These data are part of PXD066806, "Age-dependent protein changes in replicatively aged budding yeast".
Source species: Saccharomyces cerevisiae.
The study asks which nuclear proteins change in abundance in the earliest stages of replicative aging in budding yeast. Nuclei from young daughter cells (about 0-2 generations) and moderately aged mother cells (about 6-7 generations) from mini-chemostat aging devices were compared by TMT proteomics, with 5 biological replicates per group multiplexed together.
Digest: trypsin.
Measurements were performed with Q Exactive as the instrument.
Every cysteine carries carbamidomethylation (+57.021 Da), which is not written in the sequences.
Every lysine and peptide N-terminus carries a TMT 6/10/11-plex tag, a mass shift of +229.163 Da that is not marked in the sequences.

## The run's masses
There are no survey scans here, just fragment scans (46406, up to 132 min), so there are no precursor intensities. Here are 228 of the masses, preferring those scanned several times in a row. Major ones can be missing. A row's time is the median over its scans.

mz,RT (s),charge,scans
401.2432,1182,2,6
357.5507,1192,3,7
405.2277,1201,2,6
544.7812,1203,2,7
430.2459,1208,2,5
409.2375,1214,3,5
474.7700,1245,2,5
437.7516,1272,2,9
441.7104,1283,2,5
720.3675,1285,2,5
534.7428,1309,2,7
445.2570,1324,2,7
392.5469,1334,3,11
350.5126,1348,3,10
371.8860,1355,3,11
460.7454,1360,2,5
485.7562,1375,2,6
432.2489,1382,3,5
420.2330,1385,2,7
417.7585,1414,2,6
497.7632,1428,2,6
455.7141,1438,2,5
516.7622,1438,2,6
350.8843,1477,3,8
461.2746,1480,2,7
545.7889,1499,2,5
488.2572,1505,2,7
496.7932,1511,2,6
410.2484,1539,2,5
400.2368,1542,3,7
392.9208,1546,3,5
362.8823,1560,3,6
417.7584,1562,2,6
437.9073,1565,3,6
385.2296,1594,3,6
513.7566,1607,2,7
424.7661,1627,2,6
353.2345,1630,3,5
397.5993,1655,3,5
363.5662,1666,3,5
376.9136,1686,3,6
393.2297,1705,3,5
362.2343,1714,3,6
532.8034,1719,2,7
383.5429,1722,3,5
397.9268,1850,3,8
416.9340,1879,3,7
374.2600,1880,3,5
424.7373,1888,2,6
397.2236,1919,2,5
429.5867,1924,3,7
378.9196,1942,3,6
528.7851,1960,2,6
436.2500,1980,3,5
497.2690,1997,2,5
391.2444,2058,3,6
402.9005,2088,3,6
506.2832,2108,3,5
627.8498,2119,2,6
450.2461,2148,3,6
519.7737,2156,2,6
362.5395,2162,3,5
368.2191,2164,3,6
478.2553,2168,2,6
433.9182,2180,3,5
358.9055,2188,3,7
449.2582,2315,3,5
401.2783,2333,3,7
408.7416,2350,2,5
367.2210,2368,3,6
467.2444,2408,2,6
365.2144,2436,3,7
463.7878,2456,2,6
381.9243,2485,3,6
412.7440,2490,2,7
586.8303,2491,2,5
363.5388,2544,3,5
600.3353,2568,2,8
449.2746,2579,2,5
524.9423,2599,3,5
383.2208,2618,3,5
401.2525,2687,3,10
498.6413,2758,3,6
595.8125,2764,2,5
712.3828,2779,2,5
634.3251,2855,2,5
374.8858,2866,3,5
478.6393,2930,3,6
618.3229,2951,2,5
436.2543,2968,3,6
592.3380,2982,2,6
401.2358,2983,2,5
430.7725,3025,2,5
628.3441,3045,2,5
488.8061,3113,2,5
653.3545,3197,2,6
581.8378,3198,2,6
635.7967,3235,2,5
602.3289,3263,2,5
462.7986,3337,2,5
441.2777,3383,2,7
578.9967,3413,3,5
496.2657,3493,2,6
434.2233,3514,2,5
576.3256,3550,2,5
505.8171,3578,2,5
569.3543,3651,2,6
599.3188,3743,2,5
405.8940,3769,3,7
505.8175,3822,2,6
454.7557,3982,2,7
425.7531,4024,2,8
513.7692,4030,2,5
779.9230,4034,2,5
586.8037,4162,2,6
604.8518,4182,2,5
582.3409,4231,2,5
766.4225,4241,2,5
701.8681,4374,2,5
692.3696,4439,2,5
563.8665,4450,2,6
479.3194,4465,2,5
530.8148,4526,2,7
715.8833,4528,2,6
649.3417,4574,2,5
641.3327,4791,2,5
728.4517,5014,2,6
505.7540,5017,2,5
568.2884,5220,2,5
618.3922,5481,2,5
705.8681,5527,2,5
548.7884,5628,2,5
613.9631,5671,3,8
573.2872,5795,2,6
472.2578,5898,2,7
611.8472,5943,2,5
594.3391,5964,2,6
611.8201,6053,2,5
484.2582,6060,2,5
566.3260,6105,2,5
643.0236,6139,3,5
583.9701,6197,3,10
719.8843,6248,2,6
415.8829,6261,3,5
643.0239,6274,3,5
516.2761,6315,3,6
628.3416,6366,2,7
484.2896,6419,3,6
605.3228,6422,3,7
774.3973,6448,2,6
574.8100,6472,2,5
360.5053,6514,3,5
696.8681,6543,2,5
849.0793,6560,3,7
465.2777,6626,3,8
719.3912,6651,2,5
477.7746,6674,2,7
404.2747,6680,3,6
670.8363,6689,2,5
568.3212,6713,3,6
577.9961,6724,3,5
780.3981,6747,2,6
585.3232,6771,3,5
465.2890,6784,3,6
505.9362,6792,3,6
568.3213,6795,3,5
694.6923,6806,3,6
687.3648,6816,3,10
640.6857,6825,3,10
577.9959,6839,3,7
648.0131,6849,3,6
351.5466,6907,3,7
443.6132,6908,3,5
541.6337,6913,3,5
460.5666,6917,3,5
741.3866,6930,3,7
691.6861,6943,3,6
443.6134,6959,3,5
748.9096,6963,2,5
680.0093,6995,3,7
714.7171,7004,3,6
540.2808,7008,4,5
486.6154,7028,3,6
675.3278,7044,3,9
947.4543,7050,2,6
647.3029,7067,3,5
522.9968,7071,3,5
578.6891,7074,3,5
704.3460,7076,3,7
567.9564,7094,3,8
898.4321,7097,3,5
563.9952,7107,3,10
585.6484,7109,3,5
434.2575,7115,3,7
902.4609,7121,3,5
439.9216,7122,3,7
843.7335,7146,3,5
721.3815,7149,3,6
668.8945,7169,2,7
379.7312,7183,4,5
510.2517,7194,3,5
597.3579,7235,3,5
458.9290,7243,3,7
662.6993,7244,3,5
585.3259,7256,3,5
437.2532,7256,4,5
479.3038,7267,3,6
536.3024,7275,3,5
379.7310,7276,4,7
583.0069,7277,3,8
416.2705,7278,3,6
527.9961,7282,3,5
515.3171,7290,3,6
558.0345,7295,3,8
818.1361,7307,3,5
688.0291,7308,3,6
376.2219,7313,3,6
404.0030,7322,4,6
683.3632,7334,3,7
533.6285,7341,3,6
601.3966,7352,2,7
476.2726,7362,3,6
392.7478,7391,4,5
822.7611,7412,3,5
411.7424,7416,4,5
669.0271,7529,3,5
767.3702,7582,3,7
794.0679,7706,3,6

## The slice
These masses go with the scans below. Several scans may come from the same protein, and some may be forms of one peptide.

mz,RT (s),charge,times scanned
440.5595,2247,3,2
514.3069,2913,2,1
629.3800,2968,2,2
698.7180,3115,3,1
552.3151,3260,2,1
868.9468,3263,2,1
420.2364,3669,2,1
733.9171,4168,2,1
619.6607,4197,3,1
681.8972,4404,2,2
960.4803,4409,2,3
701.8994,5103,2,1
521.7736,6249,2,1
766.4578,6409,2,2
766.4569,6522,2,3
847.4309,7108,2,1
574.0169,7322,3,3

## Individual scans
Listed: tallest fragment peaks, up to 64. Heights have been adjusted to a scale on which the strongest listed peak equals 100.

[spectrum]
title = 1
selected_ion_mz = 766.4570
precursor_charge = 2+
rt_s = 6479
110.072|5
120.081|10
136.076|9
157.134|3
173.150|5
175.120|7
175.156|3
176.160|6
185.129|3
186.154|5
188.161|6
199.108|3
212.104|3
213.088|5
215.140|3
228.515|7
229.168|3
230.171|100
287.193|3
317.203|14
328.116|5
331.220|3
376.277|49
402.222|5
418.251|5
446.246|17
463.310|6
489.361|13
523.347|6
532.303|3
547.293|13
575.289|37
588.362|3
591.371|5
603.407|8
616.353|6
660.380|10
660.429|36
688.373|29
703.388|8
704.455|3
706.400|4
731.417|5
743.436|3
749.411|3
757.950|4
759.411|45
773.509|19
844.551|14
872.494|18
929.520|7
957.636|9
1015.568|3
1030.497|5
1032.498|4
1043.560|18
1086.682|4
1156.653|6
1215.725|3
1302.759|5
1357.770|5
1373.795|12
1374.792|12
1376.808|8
Ranked matches:
  SEELAIGNIK [99%]
Fragment assignments:
| m/z | ion |
|---|---|
| 230.171 | intact tag |
| 376.277 | y1 |
| 759.411 | b5 |
| 575.289 | b3 |
| 660.429 | y4 |
| 688.373 | b4 |
| 773.509 | y5 |
| 872.494 | b6 |
| 1043.560 | b8 |
| 446.246 | b2 |
| 317.203 | b1 |
| 844.551 | y6 |
| 489.361 | y2 |
| 547.293 | a3 |
| 660.380 | a4 |
| 957.636 | y7 |
| 603.407 | y3 |
| 929.520 | b7 |
| 1156.653 | b9 |
| 418.251 | a2 |
| 731.417 | a5 |
| 1086.682 | y8 |
| 757.950 | precursor-NH3 2+ |
| 157.134 | internal LA-CO |
| 1015.568 | a8 |
| 1215.725 | y9 |
| 185.129 | internal LA |

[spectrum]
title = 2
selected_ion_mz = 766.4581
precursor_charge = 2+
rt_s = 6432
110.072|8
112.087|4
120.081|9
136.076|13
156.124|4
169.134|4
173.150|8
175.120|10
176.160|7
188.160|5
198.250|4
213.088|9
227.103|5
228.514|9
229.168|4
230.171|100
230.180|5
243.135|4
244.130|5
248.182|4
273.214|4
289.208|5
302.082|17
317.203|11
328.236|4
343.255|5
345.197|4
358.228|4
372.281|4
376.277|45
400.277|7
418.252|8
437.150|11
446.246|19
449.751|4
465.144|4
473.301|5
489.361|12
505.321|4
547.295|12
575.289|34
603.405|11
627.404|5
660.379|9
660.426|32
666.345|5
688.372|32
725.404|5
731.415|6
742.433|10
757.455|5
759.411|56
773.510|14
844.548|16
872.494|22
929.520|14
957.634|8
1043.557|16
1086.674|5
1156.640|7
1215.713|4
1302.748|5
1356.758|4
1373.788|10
Same precursor as scan 1. The peaks in common include that scan's y2, y3, y4, y5, y6, y7, y8 and y9.
Ranked matches:
  SEELAIGNIK [99%]
Fragment assignments:
| m/z | ion |
|---|---|
| 230.171 | intact tag |
| 759.411 | b5 |
| 376.277 | y1 |
| 575.289 | b3 |
| 660.426 | y4 |
| 688.372 | b4 |
| 872.494 | b6 |
| 446.246 | b2 |
| 1043.557 | b8 |
| 844.548 | y6 |
| 773.510 | y5 |
| 929.520 | b7 |
| 489.361 | y2 |
| 547.295 | a3 |
| 603.405 | y3 |
| 317.203 | b1 |
| 660.379 | a4 |
| 418.252 | a2 |
| 957.634 | y7 |
| 1156.640 | b9 |
| 731.415 | a5 |
| 289.208 | a1 |
| 1086.674 | y8 |
| 757.455 | precursor-H2O 2+ |
| 1215.713 | y9 |
| 243.135 | internal EL |

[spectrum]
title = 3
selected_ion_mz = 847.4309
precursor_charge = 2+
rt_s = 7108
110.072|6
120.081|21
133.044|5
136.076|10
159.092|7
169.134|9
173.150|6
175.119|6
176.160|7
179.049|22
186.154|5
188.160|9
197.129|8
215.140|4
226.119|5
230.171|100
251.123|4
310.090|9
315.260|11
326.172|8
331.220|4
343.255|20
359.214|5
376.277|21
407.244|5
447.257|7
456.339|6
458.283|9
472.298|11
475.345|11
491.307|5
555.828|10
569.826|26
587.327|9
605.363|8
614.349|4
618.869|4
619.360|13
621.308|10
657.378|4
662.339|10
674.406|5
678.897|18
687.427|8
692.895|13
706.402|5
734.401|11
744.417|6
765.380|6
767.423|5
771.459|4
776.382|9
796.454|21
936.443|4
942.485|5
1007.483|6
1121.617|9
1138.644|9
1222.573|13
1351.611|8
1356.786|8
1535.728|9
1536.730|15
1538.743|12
Ranked matches:
  IEGQRPVEVFMC [99%]
Fragment assignments:
| m/z | ion |
|---|---|
| 230.171 | intact tag |
| 569.826 | b8 2+ |
| 179.049 | y1 |
| 120.081 | immonium F |
| 796.454 | b5-NH3 |
| 343.255 | b1 |
| 1222.573 | y10 |
| 692.895 | b10 2+ |
| 619.360 | b9 2+ |
| 315.260 | a1 |
| 472.298 | b2 |
| 310.090 | y2 |
| 1138.644 | b8 |
| 1121.617 | b8-NH3 |
| 326.172 | internal PVE |
| 1351.611 | y11 |
| 447.257 | b6-NH3 2+ |
| 133.044 | immonium C(cam) |
| 657.378 | b4 |

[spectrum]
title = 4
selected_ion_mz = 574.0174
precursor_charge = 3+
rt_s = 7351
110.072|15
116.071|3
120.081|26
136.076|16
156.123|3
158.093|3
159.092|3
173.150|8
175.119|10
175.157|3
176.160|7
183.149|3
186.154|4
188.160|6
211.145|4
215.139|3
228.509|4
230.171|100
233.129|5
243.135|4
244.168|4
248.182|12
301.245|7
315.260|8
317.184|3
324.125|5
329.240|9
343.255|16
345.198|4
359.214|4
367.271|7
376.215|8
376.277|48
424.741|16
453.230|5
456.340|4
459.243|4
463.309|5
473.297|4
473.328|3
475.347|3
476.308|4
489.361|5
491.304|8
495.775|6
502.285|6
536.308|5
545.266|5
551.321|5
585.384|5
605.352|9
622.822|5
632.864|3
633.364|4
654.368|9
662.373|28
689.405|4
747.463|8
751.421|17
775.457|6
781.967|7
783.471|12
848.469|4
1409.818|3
Ranked matches:
  LIEEASDKK [98%]
Fragment assignments:
| m/z | ion |
|---|---|
| 230.171 | intact tag |
| 376.277 | y1 |
| 343.255 | b1 |
| 315.260 | a1 |
| 367.271 | y2 2+ |
| 585.384 | b3 |
| 633.364 | y7 2+ iso1 |
| 456.340 | b2 |
| 689.405 | y8 2+ |
| 632.864 | y7 2+ |

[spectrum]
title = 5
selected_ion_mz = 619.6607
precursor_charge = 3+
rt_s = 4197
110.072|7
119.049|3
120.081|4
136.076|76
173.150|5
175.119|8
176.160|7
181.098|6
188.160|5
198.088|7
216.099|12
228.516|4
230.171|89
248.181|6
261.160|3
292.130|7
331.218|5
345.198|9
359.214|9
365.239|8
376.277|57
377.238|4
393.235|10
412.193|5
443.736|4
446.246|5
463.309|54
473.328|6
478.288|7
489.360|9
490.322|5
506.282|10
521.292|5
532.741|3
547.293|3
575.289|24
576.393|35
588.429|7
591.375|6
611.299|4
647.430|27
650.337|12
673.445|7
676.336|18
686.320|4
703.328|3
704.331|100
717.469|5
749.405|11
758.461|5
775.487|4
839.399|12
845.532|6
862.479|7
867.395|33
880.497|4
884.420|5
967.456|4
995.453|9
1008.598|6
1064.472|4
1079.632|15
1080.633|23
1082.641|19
Ranked matches:
  DTEEYQSQALSK [99%]
Fragment assignments:
| m/z | ion |
|---|---|
| 704.331 | b4 |
| 230.171 | intact tag |
| 136.076 | immonium Y |
| 376.277 | y1 |
| 463.309 | y2 |
| 576.393 | y3 |
| 867.395 | b5 |
| 647.430 | y4 |
| 575.289 | b3 |
| 676.336 | a4 |
| 839.399 | a5 |
| 216.099 | internal QS |
| 995.453 | b6 |
| 345.198 | b1 |
| 198.088 | internal QS-H2O |
| 292.130 | internal YQ |
| 446.246 | b2 |
| 758.461 | y5-NH3 |
| 1064.472 | b7-H2O |
| 967.456 | a6 |
| 775.487 | y5 |
| 686.320 | b4-H2O |
| 547.293 | a3 |

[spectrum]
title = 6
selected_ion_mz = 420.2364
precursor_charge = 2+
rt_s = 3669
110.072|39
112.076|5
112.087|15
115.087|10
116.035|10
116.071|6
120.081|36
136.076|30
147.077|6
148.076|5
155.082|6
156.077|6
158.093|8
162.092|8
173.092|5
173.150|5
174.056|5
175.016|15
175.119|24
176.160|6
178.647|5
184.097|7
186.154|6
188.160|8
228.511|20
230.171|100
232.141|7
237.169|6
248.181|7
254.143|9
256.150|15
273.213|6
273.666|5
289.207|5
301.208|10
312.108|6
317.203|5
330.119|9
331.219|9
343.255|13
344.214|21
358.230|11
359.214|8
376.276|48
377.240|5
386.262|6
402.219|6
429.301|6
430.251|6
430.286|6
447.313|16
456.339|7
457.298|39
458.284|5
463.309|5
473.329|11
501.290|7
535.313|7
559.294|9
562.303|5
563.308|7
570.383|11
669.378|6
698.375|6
Ranked matches: no reliable match

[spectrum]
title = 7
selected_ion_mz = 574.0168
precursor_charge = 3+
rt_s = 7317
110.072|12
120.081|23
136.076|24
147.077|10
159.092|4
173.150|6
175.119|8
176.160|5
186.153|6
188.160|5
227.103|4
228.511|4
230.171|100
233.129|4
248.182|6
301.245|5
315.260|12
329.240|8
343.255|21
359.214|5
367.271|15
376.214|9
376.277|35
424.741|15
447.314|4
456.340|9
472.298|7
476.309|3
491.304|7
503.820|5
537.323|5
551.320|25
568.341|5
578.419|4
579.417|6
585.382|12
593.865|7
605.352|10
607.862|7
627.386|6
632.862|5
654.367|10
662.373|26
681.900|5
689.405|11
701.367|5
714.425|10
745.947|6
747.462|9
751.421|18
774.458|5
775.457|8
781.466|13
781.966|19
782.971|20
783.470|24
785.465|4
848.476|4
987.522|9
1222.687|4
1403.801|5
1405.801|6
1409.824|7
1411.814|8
Same precursor as scan 4. The peaks in common include that scan's b1, b2, b3, y1, y2 2+, y7 2+ and y8 2+.
Ranked matches:
  LIEEASDKK [99%]
Fragment assignments:
| m/z | ion |
|---|---|
| 230.171 | intact tag |
| 376.277 | y1 |
| 343.255 | b1 |
| 367.271 | y2 2+ |
| 585.382 | b3 |
| 315.260 | a1 |
| 689.405 | y8 2+ |
| 714.425 | b4 |
| 987.522 | b7 |
| 456.340 | b2 |
| 632.862 | y7 2+ |
| 568.341 | y6 2+ |
| 503.820 | y5 2+ |
| 785.465 | b5 |

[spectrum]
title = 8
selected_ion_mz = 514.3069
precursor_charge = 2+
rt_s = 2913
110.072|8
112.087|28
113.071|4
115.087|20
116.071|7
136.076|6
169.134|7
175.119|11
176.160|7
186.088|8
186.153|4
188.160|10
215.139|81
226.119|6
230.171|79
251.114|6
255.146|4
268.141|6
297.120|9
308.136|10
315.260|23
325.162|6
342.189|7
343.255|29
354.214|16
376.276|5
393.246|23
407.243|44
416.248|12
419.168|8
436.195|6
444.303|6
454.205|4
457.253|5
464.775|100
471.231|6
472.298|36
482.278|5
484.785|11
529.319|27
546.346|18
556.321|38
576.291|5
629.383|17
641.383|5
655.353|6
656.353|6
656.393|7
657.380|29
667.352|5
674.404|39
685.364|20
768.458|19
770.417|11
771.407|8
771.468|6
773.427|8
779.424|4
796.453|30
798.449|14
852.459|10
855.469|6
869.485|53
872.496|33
Against scan 3, this peptide measures about 666.25 Da lighter. Shared peaks include that scan's b1, b2 and b4. Shifted by that mass: scan 3's y10 to 556.321 (y5 here), y11 to 685.364 (y6 here).
Ranked matches:
  IEGQRPV [95%]
Fragment assignments:
| m/z | ion |
|---|---|
| 215.139 | y2 |
| 230.171 | intact tag |
| 407.243 | b5 2+ |
| 556.321 | y5 |
| 472.298 | b2 |
| 796.453 | b5-NH3 |
| 343.255 | b1 |
| 657.380 | b4 |
| 112.087 | immonium R-NH3 |
| 529.319 | b3 |
| 315.260 | a1 |
| 685.364 | y6 |
| 629.383 | a4 |
| 354.214 | y3-NH3 |
| 342.189 | internal GQR |
| 444.303 | a2 |
| 471.231 | internal EGQR |
| 667.352 | y6-H2O |
| 482.278 | y4-NH3 |

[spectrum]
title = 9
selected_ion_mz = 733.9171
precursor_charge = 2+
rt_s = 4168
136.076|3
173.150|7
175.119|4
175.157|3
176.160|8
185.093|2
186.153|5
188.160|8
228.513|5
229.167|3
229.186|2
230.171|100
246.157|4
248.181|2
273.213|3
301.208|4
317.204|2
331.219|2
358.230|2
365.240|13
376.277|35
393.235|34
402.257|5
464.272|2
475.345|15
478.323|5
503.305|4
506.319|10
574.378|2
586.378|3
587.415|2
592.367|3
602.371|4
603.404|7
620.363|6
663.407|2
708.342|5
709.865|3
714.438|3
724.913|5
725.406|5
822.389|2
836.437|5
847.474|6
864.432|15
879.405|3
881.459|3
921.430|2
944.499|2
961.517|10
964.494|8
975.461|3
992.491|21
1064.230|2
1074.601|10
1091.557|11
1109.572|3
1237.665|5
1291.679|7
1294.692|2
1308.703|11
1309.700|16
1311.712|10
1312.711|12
Ranked matches:
  YLNDEQVK [99%]
Fragment assignments:
| m/z | ion |
|---|---|
| 230.171 | intact tag |
| 376.277 | y1 |
| 393.235 | b1 |
| 992.491 | b6 |
| 475.345 | y2 |
| 864.432 | b5 |
| 365.240 | a1 |
| 1091.557 | b7 |
| 1074.601 | y7 |
| 506.319 | b2 |
| 961.517 | y6 |
| 964.494 | a6 |
| 603.404 | y3 |
| 847.474 | y5 |
| 620.363 | b3 |
| 725.406 | precursor-NH3 2+ |
| 724.913 | precursor-H2O 2+ |
| 836.437 | a5 |
| 478.323 | a2 |
| 136.076 | immonium Y |
| 975.461 | b6-NH3 |
| 714.438 | y4-H2O |
| 592.367 | a3 |
| 586.378 | y3-NH3 |
| 944.499 | y6-NH3 |

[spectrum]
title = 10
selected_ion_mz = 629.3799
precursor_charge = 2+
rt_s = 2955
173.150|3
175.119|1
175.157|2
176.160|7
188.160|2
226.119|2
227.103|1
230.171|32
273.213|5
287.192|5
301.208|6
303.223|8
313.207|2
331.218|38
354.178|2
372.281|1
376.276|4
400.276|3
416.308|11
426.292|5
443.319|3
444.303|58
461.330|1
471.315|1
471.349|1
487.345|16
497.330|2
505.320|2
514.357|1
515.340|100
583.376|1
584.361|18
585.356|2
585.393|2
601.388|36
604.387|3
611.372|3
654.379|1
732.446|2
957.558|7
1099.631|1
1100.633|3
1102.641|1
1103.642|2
Ranked matches:
  APQQVEK [90%]
Fragment assignments:
| m/z | ion |
|---|---|
| 230.171 | intact tag |
| 957.558 | y6 |
| 301.208 | b1 |
| 273.213 | a1 |
| 376.276 | y1 |
| 604.387 | y3 |
| 505.320 | y2 |
| 732.446 | y4 |
| 654.379 | b4 |

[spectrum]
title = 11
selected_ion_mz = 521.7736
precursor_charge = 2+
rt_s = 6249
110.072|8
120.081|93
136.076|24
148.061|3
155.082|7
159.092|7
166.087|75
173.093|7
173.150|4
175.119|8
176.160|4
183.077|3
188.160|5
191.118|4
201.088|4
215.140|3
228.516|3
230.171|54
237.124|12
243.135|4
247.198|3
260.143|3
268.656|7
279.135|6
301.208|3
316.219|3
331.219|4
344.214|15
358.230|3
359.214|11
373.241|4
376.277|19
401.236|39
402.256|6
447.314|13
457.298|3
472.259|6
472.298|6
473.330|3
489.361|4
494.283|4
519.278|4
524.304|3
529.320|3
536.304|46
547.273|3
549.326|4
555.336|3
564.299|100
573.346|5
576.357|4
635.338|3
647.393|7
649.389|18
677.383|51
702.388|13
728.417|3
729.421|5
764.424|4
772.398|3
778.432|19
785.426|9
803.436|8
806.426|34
Ranked matches:
  NGYLEAF [95%]
Fragment assignments:
| m/z | ion |
|---|---|
| 564.299 | b3 |
| 120.081 | immonium F |
| 166.087 | y1 |
| 230.171 | intact tag |
| 677.383 | b4 |
| 536.304 | a3 |
| 401.236 | b2 |
| 806.426 | b5 |
| 136.076 | immonium Y |
| 778.432 | a5 |
| 649.389 | a4 |
| 344.214 | b1 |
| 237.124 | y2 |
| 173.093 | internal EA-CO |
| 243.135 | internal LE |
| 201.088 | internal EA |
| 373.241 | a2 |
| 183.077 | internal EA-H2O |
| 316.219 | a1 |
| 547.273 | b3-NH3 |
| 215.140 | internal LE-CO |

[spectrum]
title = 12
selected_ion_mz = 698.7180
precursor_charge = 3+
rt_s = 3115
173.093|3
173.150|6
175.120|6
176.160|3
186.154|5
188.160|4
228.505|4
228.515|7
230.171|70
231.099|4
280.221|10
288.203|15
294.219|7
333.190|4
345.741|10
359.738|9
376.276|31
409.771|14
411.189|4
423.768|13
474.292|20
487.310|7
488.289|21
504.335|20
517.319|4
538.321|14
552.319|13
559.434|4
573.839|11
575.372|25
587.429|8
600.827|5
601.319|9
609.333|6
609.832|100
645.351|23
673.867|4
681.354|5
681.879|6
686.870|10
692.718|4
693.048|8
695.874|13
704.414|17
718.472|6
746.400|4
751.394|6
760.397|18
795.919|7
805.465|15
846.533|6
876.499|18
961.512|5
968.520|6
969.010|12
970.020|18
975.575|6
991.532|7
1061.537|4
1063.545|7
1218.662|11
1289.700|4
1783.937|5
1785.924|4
Ranked matches:
  KMQEQDATEAQK [99%]
Fragment assignments:
| m/z | ion |
|---|---|
| 609.832 | b6 2+ |
| 230.171 | intact tag |
| 376.276 | y1 |
| 575.372 | y3 |
| 645.351 | b7 2+ |
| 488.289 | b4 2+ |
| 504.335 | y2 |
| 760.397 | b9 2+ |
| 876.499 | y6 |
| 704.414 | y4 |
| 805.465 | y5 |
| 552.319 | b5 2+ |
| 423.768 | b3 2+ |
| 695.874 | b8 2+ |
| 1218.662 | b6 |
| 686.870 | b8-H2O 2+ |
| 601.319 | b6-NH3 2+ |
| 359.738 | b2 2+ |
| 587.429 | b1 |
| 693.048 | precursor-NH3 3+ |
| 294.219 | b1 2+ |
| 991.532 | y7 |
| 795.919 | b10 2+ |
| 487.310 | y2-NH3 |
| 975.575 | b4 |
| 751.394 | b9-H2O 2+ |
| 718.472 | b2 |
| 846.533 | b3 |
| 600.827 | b6-H2O 2+ |
| 1289.700 | b7 |
| 559.434 | a1 |
| 692.718 | precursor-H2O 3+ |
| 231.099 | internal TE |
| 173.093 | internal AT |

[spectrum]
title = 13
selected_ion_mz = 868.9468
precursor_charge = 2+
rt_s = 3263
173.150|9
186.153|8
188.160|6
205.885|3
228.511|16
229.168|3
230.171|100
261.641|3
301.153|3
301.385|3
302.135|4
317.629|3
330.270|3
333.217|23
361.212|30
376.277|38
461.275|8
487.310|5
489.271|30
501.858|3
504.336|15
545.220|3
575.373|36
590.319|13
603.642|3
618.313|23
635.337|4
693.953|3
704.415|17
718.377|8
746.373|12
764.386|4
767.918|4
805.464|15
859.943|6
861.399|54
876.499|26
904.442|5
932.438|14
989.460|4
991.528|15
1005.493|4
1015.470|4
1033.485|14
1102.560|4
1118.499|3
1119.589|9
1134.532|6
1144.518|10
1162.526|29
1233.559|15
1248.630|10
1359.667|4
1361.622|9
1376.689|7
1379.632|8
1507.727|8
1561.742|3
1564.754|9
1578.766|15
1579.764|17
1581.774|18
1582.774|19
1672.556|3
Relative to scan 12, the neutral mass is about 357.25 Da lighter. The peaks in common include that scan's y1, y2, y3, y4, y5, y6 and y7. Shifted by that mass: scan 12's b2 to 361.212 (b1 here), b3 to 489.271 (b2 here), b4 to 618.313 (b3 here), b6 to 861.399 (b5 here), b7 to 932.438 (b6 here).
Ranked matches:
  MQEQDATEAQK [99%]
Fragment assignments:
| m/z | ion |
|---|---|
| 230.171 | intact tag |
| 861.399 | b5 |
| 376.277 | y1 |
| 575.373 | y3 |
| 361.212 | b1 |
| 489.271 | b2 |
| 1162.526 | b8 |
| 876.499 | y6 |
| 333.217 | a1 |
| 618.313 | b3 |
| 704.415 | y4 |
| 1233.559 | b9 |
| 805.464 | y5 |
| 991.528 | y7 |
| 504.336 | y2 |
| 1033.485 | b7 |
| 932.438 | b6 |
| 590.319 | a3 |
| 746.373 | b4 |
| 1144.518 | b8-H2O |
| 1248.630 | y9 |
| 1361.622 | b10 |
| 1119.589 | y8 |
| 718.377 | a4 |
| 461.275 | a2 |
| 1376.689 | y10 |
| 1134.532 | a8 |
| 859.943 | precursor-H2O 2+ |
| 904.442 | a6 |
| 487.310 | y2-NH3 |
| 1005.493 | a7 |
| 1102.560 | y8-NH3 |
| 1359.667 | y10-NH3 |
| 1015.470 | b7-H2O |
| 302.135 | internal ATE |

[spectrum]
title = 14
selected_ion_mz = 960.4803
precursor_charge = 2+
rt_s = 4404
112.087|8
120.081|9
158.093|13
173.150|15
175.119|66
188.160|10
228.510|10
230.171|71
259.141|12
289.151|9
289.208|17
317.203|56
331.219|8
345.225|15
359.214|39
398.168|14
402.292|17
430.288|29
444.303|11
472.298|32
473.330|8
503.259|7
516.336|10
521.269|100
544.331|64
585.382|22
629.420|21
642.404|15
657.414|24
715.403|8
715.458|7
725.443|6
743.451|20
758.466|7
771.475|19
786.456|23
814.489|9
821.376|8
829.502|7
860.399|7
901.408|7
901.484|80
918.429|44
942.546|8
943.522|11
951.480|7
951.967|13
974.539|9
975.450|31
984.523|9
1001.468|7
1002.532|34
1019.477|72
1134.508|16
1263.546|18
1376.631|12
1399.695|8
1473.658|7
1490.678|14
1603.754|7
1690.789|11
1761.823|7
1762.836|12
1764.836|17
Ranked matches:
  SLNLEDTPANDSSATR [99%]
Fragment assignments:
| m/z | ion |
|---|---|
| 521.269 | y5 |
| 901.484 | b6 |
| 1019.477 | y10 |
| 230.171 | intact tag |
| 175.119 | y1 |
| 544.331 | b3 |
| 317.203 | b1 |
| 918.429 | y9 |
| 1002.532 | b7 |
| 430.288 | b2 |
| 657.414 | b4 |
| 786.456 | b5 |
| 629.420 | a4 |
| 1263.546 | y12 |
| 289.208 | a1 |
| 402.292 | a2 |
| 1134.508 | y11 |
| 1490.678 | y14 |
| 398.168 | internal PAND |
| 951.967 | precursor-NH3 2+ |
| 158.093 | y1-NH3 |
| 1376.631 | y13 |
| 259.141 | y2-NH3 |
| 516.336 | a3 |
| 984.523 | b7-H2O |
| 974.539 | a7 |
| 821.376 | y8 |
| 112.087 | immonium R-NH3 |
| 1399.695 | b11 |
| 758.466 | a5 |
| 901.408 | y9-NH3 |
| 1001.468 | y10-H2O |
| 951.480 | precursor-H2O 2+ |
| 1473.658 | y14-NH3 |
| 503.259 | y5-H2O |
| 1603.754 | y15 |

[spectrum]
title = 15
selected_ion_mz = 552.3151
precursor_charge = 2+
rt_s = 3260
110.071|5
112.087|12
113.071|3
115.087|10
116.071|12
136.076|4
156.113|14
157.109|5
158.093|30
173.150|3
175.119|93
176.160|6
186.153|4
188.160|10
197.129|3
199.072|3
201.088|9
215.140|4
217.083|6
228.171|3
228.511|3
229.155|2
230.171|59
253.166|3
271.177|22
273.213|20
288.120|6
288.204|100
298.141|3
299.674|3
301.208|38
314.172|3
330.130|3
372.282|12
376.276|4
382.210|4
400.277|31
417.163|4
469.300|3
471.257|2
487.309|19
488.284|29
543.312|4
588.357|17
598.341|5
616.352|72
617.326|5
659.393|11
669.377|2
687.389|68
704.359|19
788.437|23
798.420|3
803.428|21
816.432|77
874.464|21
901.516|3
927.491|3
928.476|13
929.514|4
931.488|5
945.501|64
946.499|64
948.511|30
Ranked matches:
  AVSEAELR [99%]
Fragment assignments:
| m/z | ion |
|---|---|
| 288.204 | y2 |
| 175.119 | y1 |
| 816.432 | b6 |
| 616.352 | b4 |
| 687.389 | b5 |
| 230.171 | intact tag |
| 301.208 | b1 |
| 400.277 | b2 |
| 158.093 | y1-NH3 |
| 488.284 | y4 |
| 788.437 | a6 |
| 271.177 | y2-NH3 |
| 803.428 | y7 |
| 273.213 | a1 |
| 487.309 | b3 |
| 704.359 | y6 |
| 588.357 | a4 |
| 372.282 | a2 |
| 112.087 | immonium R-NH3 |
| 659.393 | a5 |
| 201.088 | internal EA |
| 217.083 | internal SE |
| 288.120 | internal SEA |
| 598.341 | b4-H2O |
| 617.326 | y5 |
| 157.109 | y1-H2O |
| 417.163 | internal SEAE |
| 543.312 | precursor-H2O 2+ |
| 929.514 | b7 |
| 469.300 | b3-H2O |
| 199.072 | internal SE-H2O |
| 314.172 | internal AEL |
| 798.420 | b6-H2O |
| 330.130 | internal EAE |
| 901.516 | a7 |
| 471.257 | y4-NH3 |
| 669.377 | b5-H2O |

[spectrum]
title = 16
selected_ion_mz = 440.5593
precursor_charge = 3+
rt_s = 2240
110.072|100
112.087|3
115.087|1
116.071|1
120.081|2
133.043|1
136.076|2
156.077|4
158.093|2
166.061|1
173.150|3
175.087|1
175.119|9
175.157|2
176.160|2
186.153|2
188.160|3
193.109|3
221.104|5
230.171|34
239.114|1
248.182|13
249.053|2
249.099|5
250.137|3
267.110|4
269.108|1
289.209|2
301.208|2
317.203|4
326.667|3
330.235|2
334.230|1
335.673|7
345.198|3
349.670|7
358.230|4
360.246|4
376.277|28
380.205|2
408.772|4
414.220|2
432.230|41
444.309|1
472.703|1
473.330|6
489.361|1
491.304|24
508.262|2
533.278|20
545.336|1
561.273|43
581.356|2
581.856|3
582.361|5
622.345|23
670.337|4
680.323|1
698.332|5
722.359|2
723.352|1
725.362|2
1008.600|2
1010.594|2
Ranked matches:
  SDEHMDK [99%]
Fragment assignments:
| m/z | ion |
|---|---|
| 110.072 | immonium H |
| 561.273 | b3 |
| 432.230 | b2 |
| 230.171 | intact tag |
| 376.277 | y1 |
| 491.304 | y2 |
| 622.345 | y3 |
| 533.278 | a3 |
| 349.670 | b4 2+ |
| 249.099 | internal EH-H2O |
| 698.332 | b4 |
| 670.337 | a4 |
| 317.203 | b1 |
| 267.110 | internal EH |
| 380.205 | y4 2+ |
| 414.220 | b2-H2O |
| 289.209 | a1 |
| 269.108 | internal HM |
| 472.703 | b6 2+ |
| 680.323 | b4-H2O |
| 239.114 | internal EH-CO |

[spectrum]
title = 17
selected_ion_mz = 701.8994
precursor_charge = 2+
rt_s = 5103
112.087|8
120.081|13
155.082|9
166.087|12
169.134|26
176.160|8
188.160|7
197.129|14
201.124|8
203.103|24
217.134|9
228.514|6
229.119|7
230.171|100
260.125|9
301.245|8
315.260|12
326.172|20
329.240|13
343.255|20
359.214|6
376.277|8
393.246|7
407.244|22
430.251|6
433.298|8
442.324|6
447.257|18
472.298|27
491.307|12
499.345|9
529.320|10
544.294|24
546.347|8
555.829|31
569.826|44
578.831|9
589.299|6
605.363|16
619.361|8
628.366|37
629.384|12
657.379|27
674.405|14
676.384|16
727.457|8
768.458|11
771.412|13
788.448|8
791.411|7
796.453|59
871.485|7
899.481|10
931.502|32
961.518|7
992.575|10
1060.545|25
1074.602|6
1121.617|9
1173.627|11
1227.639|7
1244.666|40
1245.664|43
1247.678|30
Compared with scan 3, the neutral mass is about 291.06 Da lighter. Shared peaks include that scan's b1, b2, b4, b8 2+ and b9 2+. Shifted by that mass: scan 3's y10 to 931.502 (y8 here), y11 to 1060.545 (y9 here).
Ranked matches:
  IEGQRPVEVF [99%]
Fragment assignments:
| m/z | ion |
|---|---|
| 230.171 | intact tag |
| 796.453 | b5-NH3 |
| 569.826 | b8 2+ |
| 931.502 | y8 |
| 472.298 | b2 |
| 657.379 | b4 |
| 1060.545 | y9 |
| 407.244 | b5 2+ |
| 326.172 | internal PVE |
| 343.255 | b1 |
| 447.257 | b6-NH3 2+ |
| 120.081 | immonium F |
| 166.087 | y1 |
| 629.384 | a4 |
| 315.260 | a1 |
| 992.575 | b7-NH3 |
| 529.320 | b3 |
| 1121.617 | b8-NH3 |
| 112.087 | immonium R-NH3 |
| 619.361 | b9 2+ |

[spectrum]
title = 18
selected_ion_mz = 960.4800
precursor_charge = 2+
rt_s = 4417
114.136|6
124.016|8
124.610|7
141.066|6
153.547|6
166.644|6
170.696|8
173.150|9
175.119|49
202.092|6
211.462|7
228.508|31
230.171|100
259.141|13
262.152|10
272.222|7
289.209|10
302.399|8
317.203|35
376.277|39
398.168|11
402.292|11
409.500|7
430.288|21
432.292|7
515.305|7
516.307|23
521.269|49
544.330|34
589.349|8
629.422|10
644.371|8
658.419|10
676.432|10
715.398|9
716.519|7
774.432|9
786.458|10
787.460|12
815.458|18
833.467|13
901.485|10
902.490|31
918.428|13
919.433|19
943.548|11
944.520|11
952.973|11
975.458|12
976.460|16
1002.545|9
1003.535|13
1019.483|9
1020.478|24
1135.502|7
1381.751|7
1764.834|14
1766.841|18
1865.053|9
Same precursor as scan 14 and at about the same time. Shared peaks include scan 14's b2, b3, b5, b6, y1, y5, y9 and y10.
Ranked matches:
  SLNLEDTPANDSSATR [99%]
Fragment assignments:
| m/z | ion |
|---|---|
| 230.171 | intact tag |
| 521.269 | y5 |
| 175.119 | y1 |
| 317.203 | b1 |
| 544.330 | b3 |
| 430.288 | b2 |
| 259.141 | y2-NH3 |
| 918.428 | y9 |
| 402.292 | a2 |
| 398.168 | internal PAND |
| 901.485 | b6 |
| 786.458 | b5 |
| 289.209 | a1 |
| 1019.483 | y10 |

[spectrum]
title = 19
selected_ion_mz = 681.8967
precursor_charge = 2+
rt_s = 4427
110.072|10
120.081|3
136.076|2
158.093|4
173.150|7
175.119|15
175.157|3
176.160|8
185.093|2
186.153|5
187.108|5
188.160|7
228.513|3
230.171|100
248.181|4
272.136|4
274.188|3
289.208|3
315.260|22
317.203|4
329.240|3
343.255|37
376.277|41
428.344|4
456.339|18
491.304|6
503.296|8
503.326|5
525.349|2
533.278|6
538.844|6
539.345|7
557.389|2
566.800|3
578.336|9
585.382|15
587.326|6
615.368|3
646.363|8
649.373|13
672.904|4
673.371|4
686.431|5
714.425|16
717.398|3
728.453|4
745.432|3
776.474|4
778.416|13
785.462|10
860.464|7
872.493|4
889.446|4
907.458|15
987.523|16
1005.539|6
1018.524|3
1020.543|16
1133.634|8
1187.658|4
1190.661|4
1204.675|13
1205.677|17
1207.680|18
Relative to scan 7, the neutral mass is about 357.25 Da lighter. Shared peaks include that scan's b1, b2, b3, b4, b5, b7 and y1.
Ranked matches:
  LIEEASDK [99%]
Fragment assignments:
| m/z | ion |
|---|---|
| 230.171 | intact tag |
| 376.277 | y1 |
| 343.255 | b1 |
| 315.260 | a1 |
| 456.339 | b2 |
| 714.425 | b4 |
| 987.523 | b7 |
| 1020.543 | y7 |
| 585.382 | b3 |
| 907.458 | y6 |
| 649.373 | y4 |
| 778.416 | y5 |
| 785.462 | b5 |
| 578.336 | y3 |
| 491.304 | y2 |
| 686.431 | a4 |
| 872.493 | b6 |
| 889.446 | y6-H2O |
| 428.344 | a2 |
| 557.389 | a3 |

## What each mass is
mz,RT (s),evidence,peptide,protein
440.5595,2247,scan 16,SDEHMDK,EBP2
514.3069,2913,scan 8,IEGQRPV,SAR1
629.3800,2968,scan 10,APQQVEK,ADE13
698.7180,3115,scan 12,KMQEQDATEAQK,EBP2
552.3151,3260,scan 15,AVSEAELR,SAR1
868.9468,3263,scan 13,MQEQDATEAQK,EBP2
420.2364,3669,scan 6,no label,-
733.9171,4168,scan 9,YLNDEQVK,ADE13
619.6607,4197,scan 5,DTEEYQSQALSK,EBP2
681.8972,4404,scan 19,LIEEASDK,EBP2
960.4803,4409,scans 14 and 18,SLNLEDTPANDSSATR,RPB8
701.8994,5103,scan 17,IEGQRPVEVF,SAR1
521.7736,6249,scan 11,NGYLEAF,SAR1
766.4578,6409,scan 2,SEELAIGNIK,SAR1
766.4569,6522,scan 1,SEELAIGNIK,SAR1
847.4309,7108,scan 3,IEGQRPVEVFMC,SAR1
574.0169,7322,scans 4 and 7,LIEEASDKK,EBP2

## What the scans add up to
- Scans 1, 2, 3, 8, 11, 15 and 17: 6 peptides of Small COPII coat GTPase SAR1 (SAR1, P20606). These scans cover residues 59-68, 139-146, 160-171 and 177-183 of its 190 residues.
- Scans 4, 5, 7, 12, 13, 16 and 19: 6 peptides of rRNA-processing protein EBP2 (EBP2, P36049). These scans cover residues 67-78, 90-101, 281-287 and 292-300 of its 427 residues.
- Scans 9 and 10: 2 peptides of Adenylosuccinate lyase (ADE13, Q05911). These scans cover residues 450-456 and 472-479 of its 482 residues.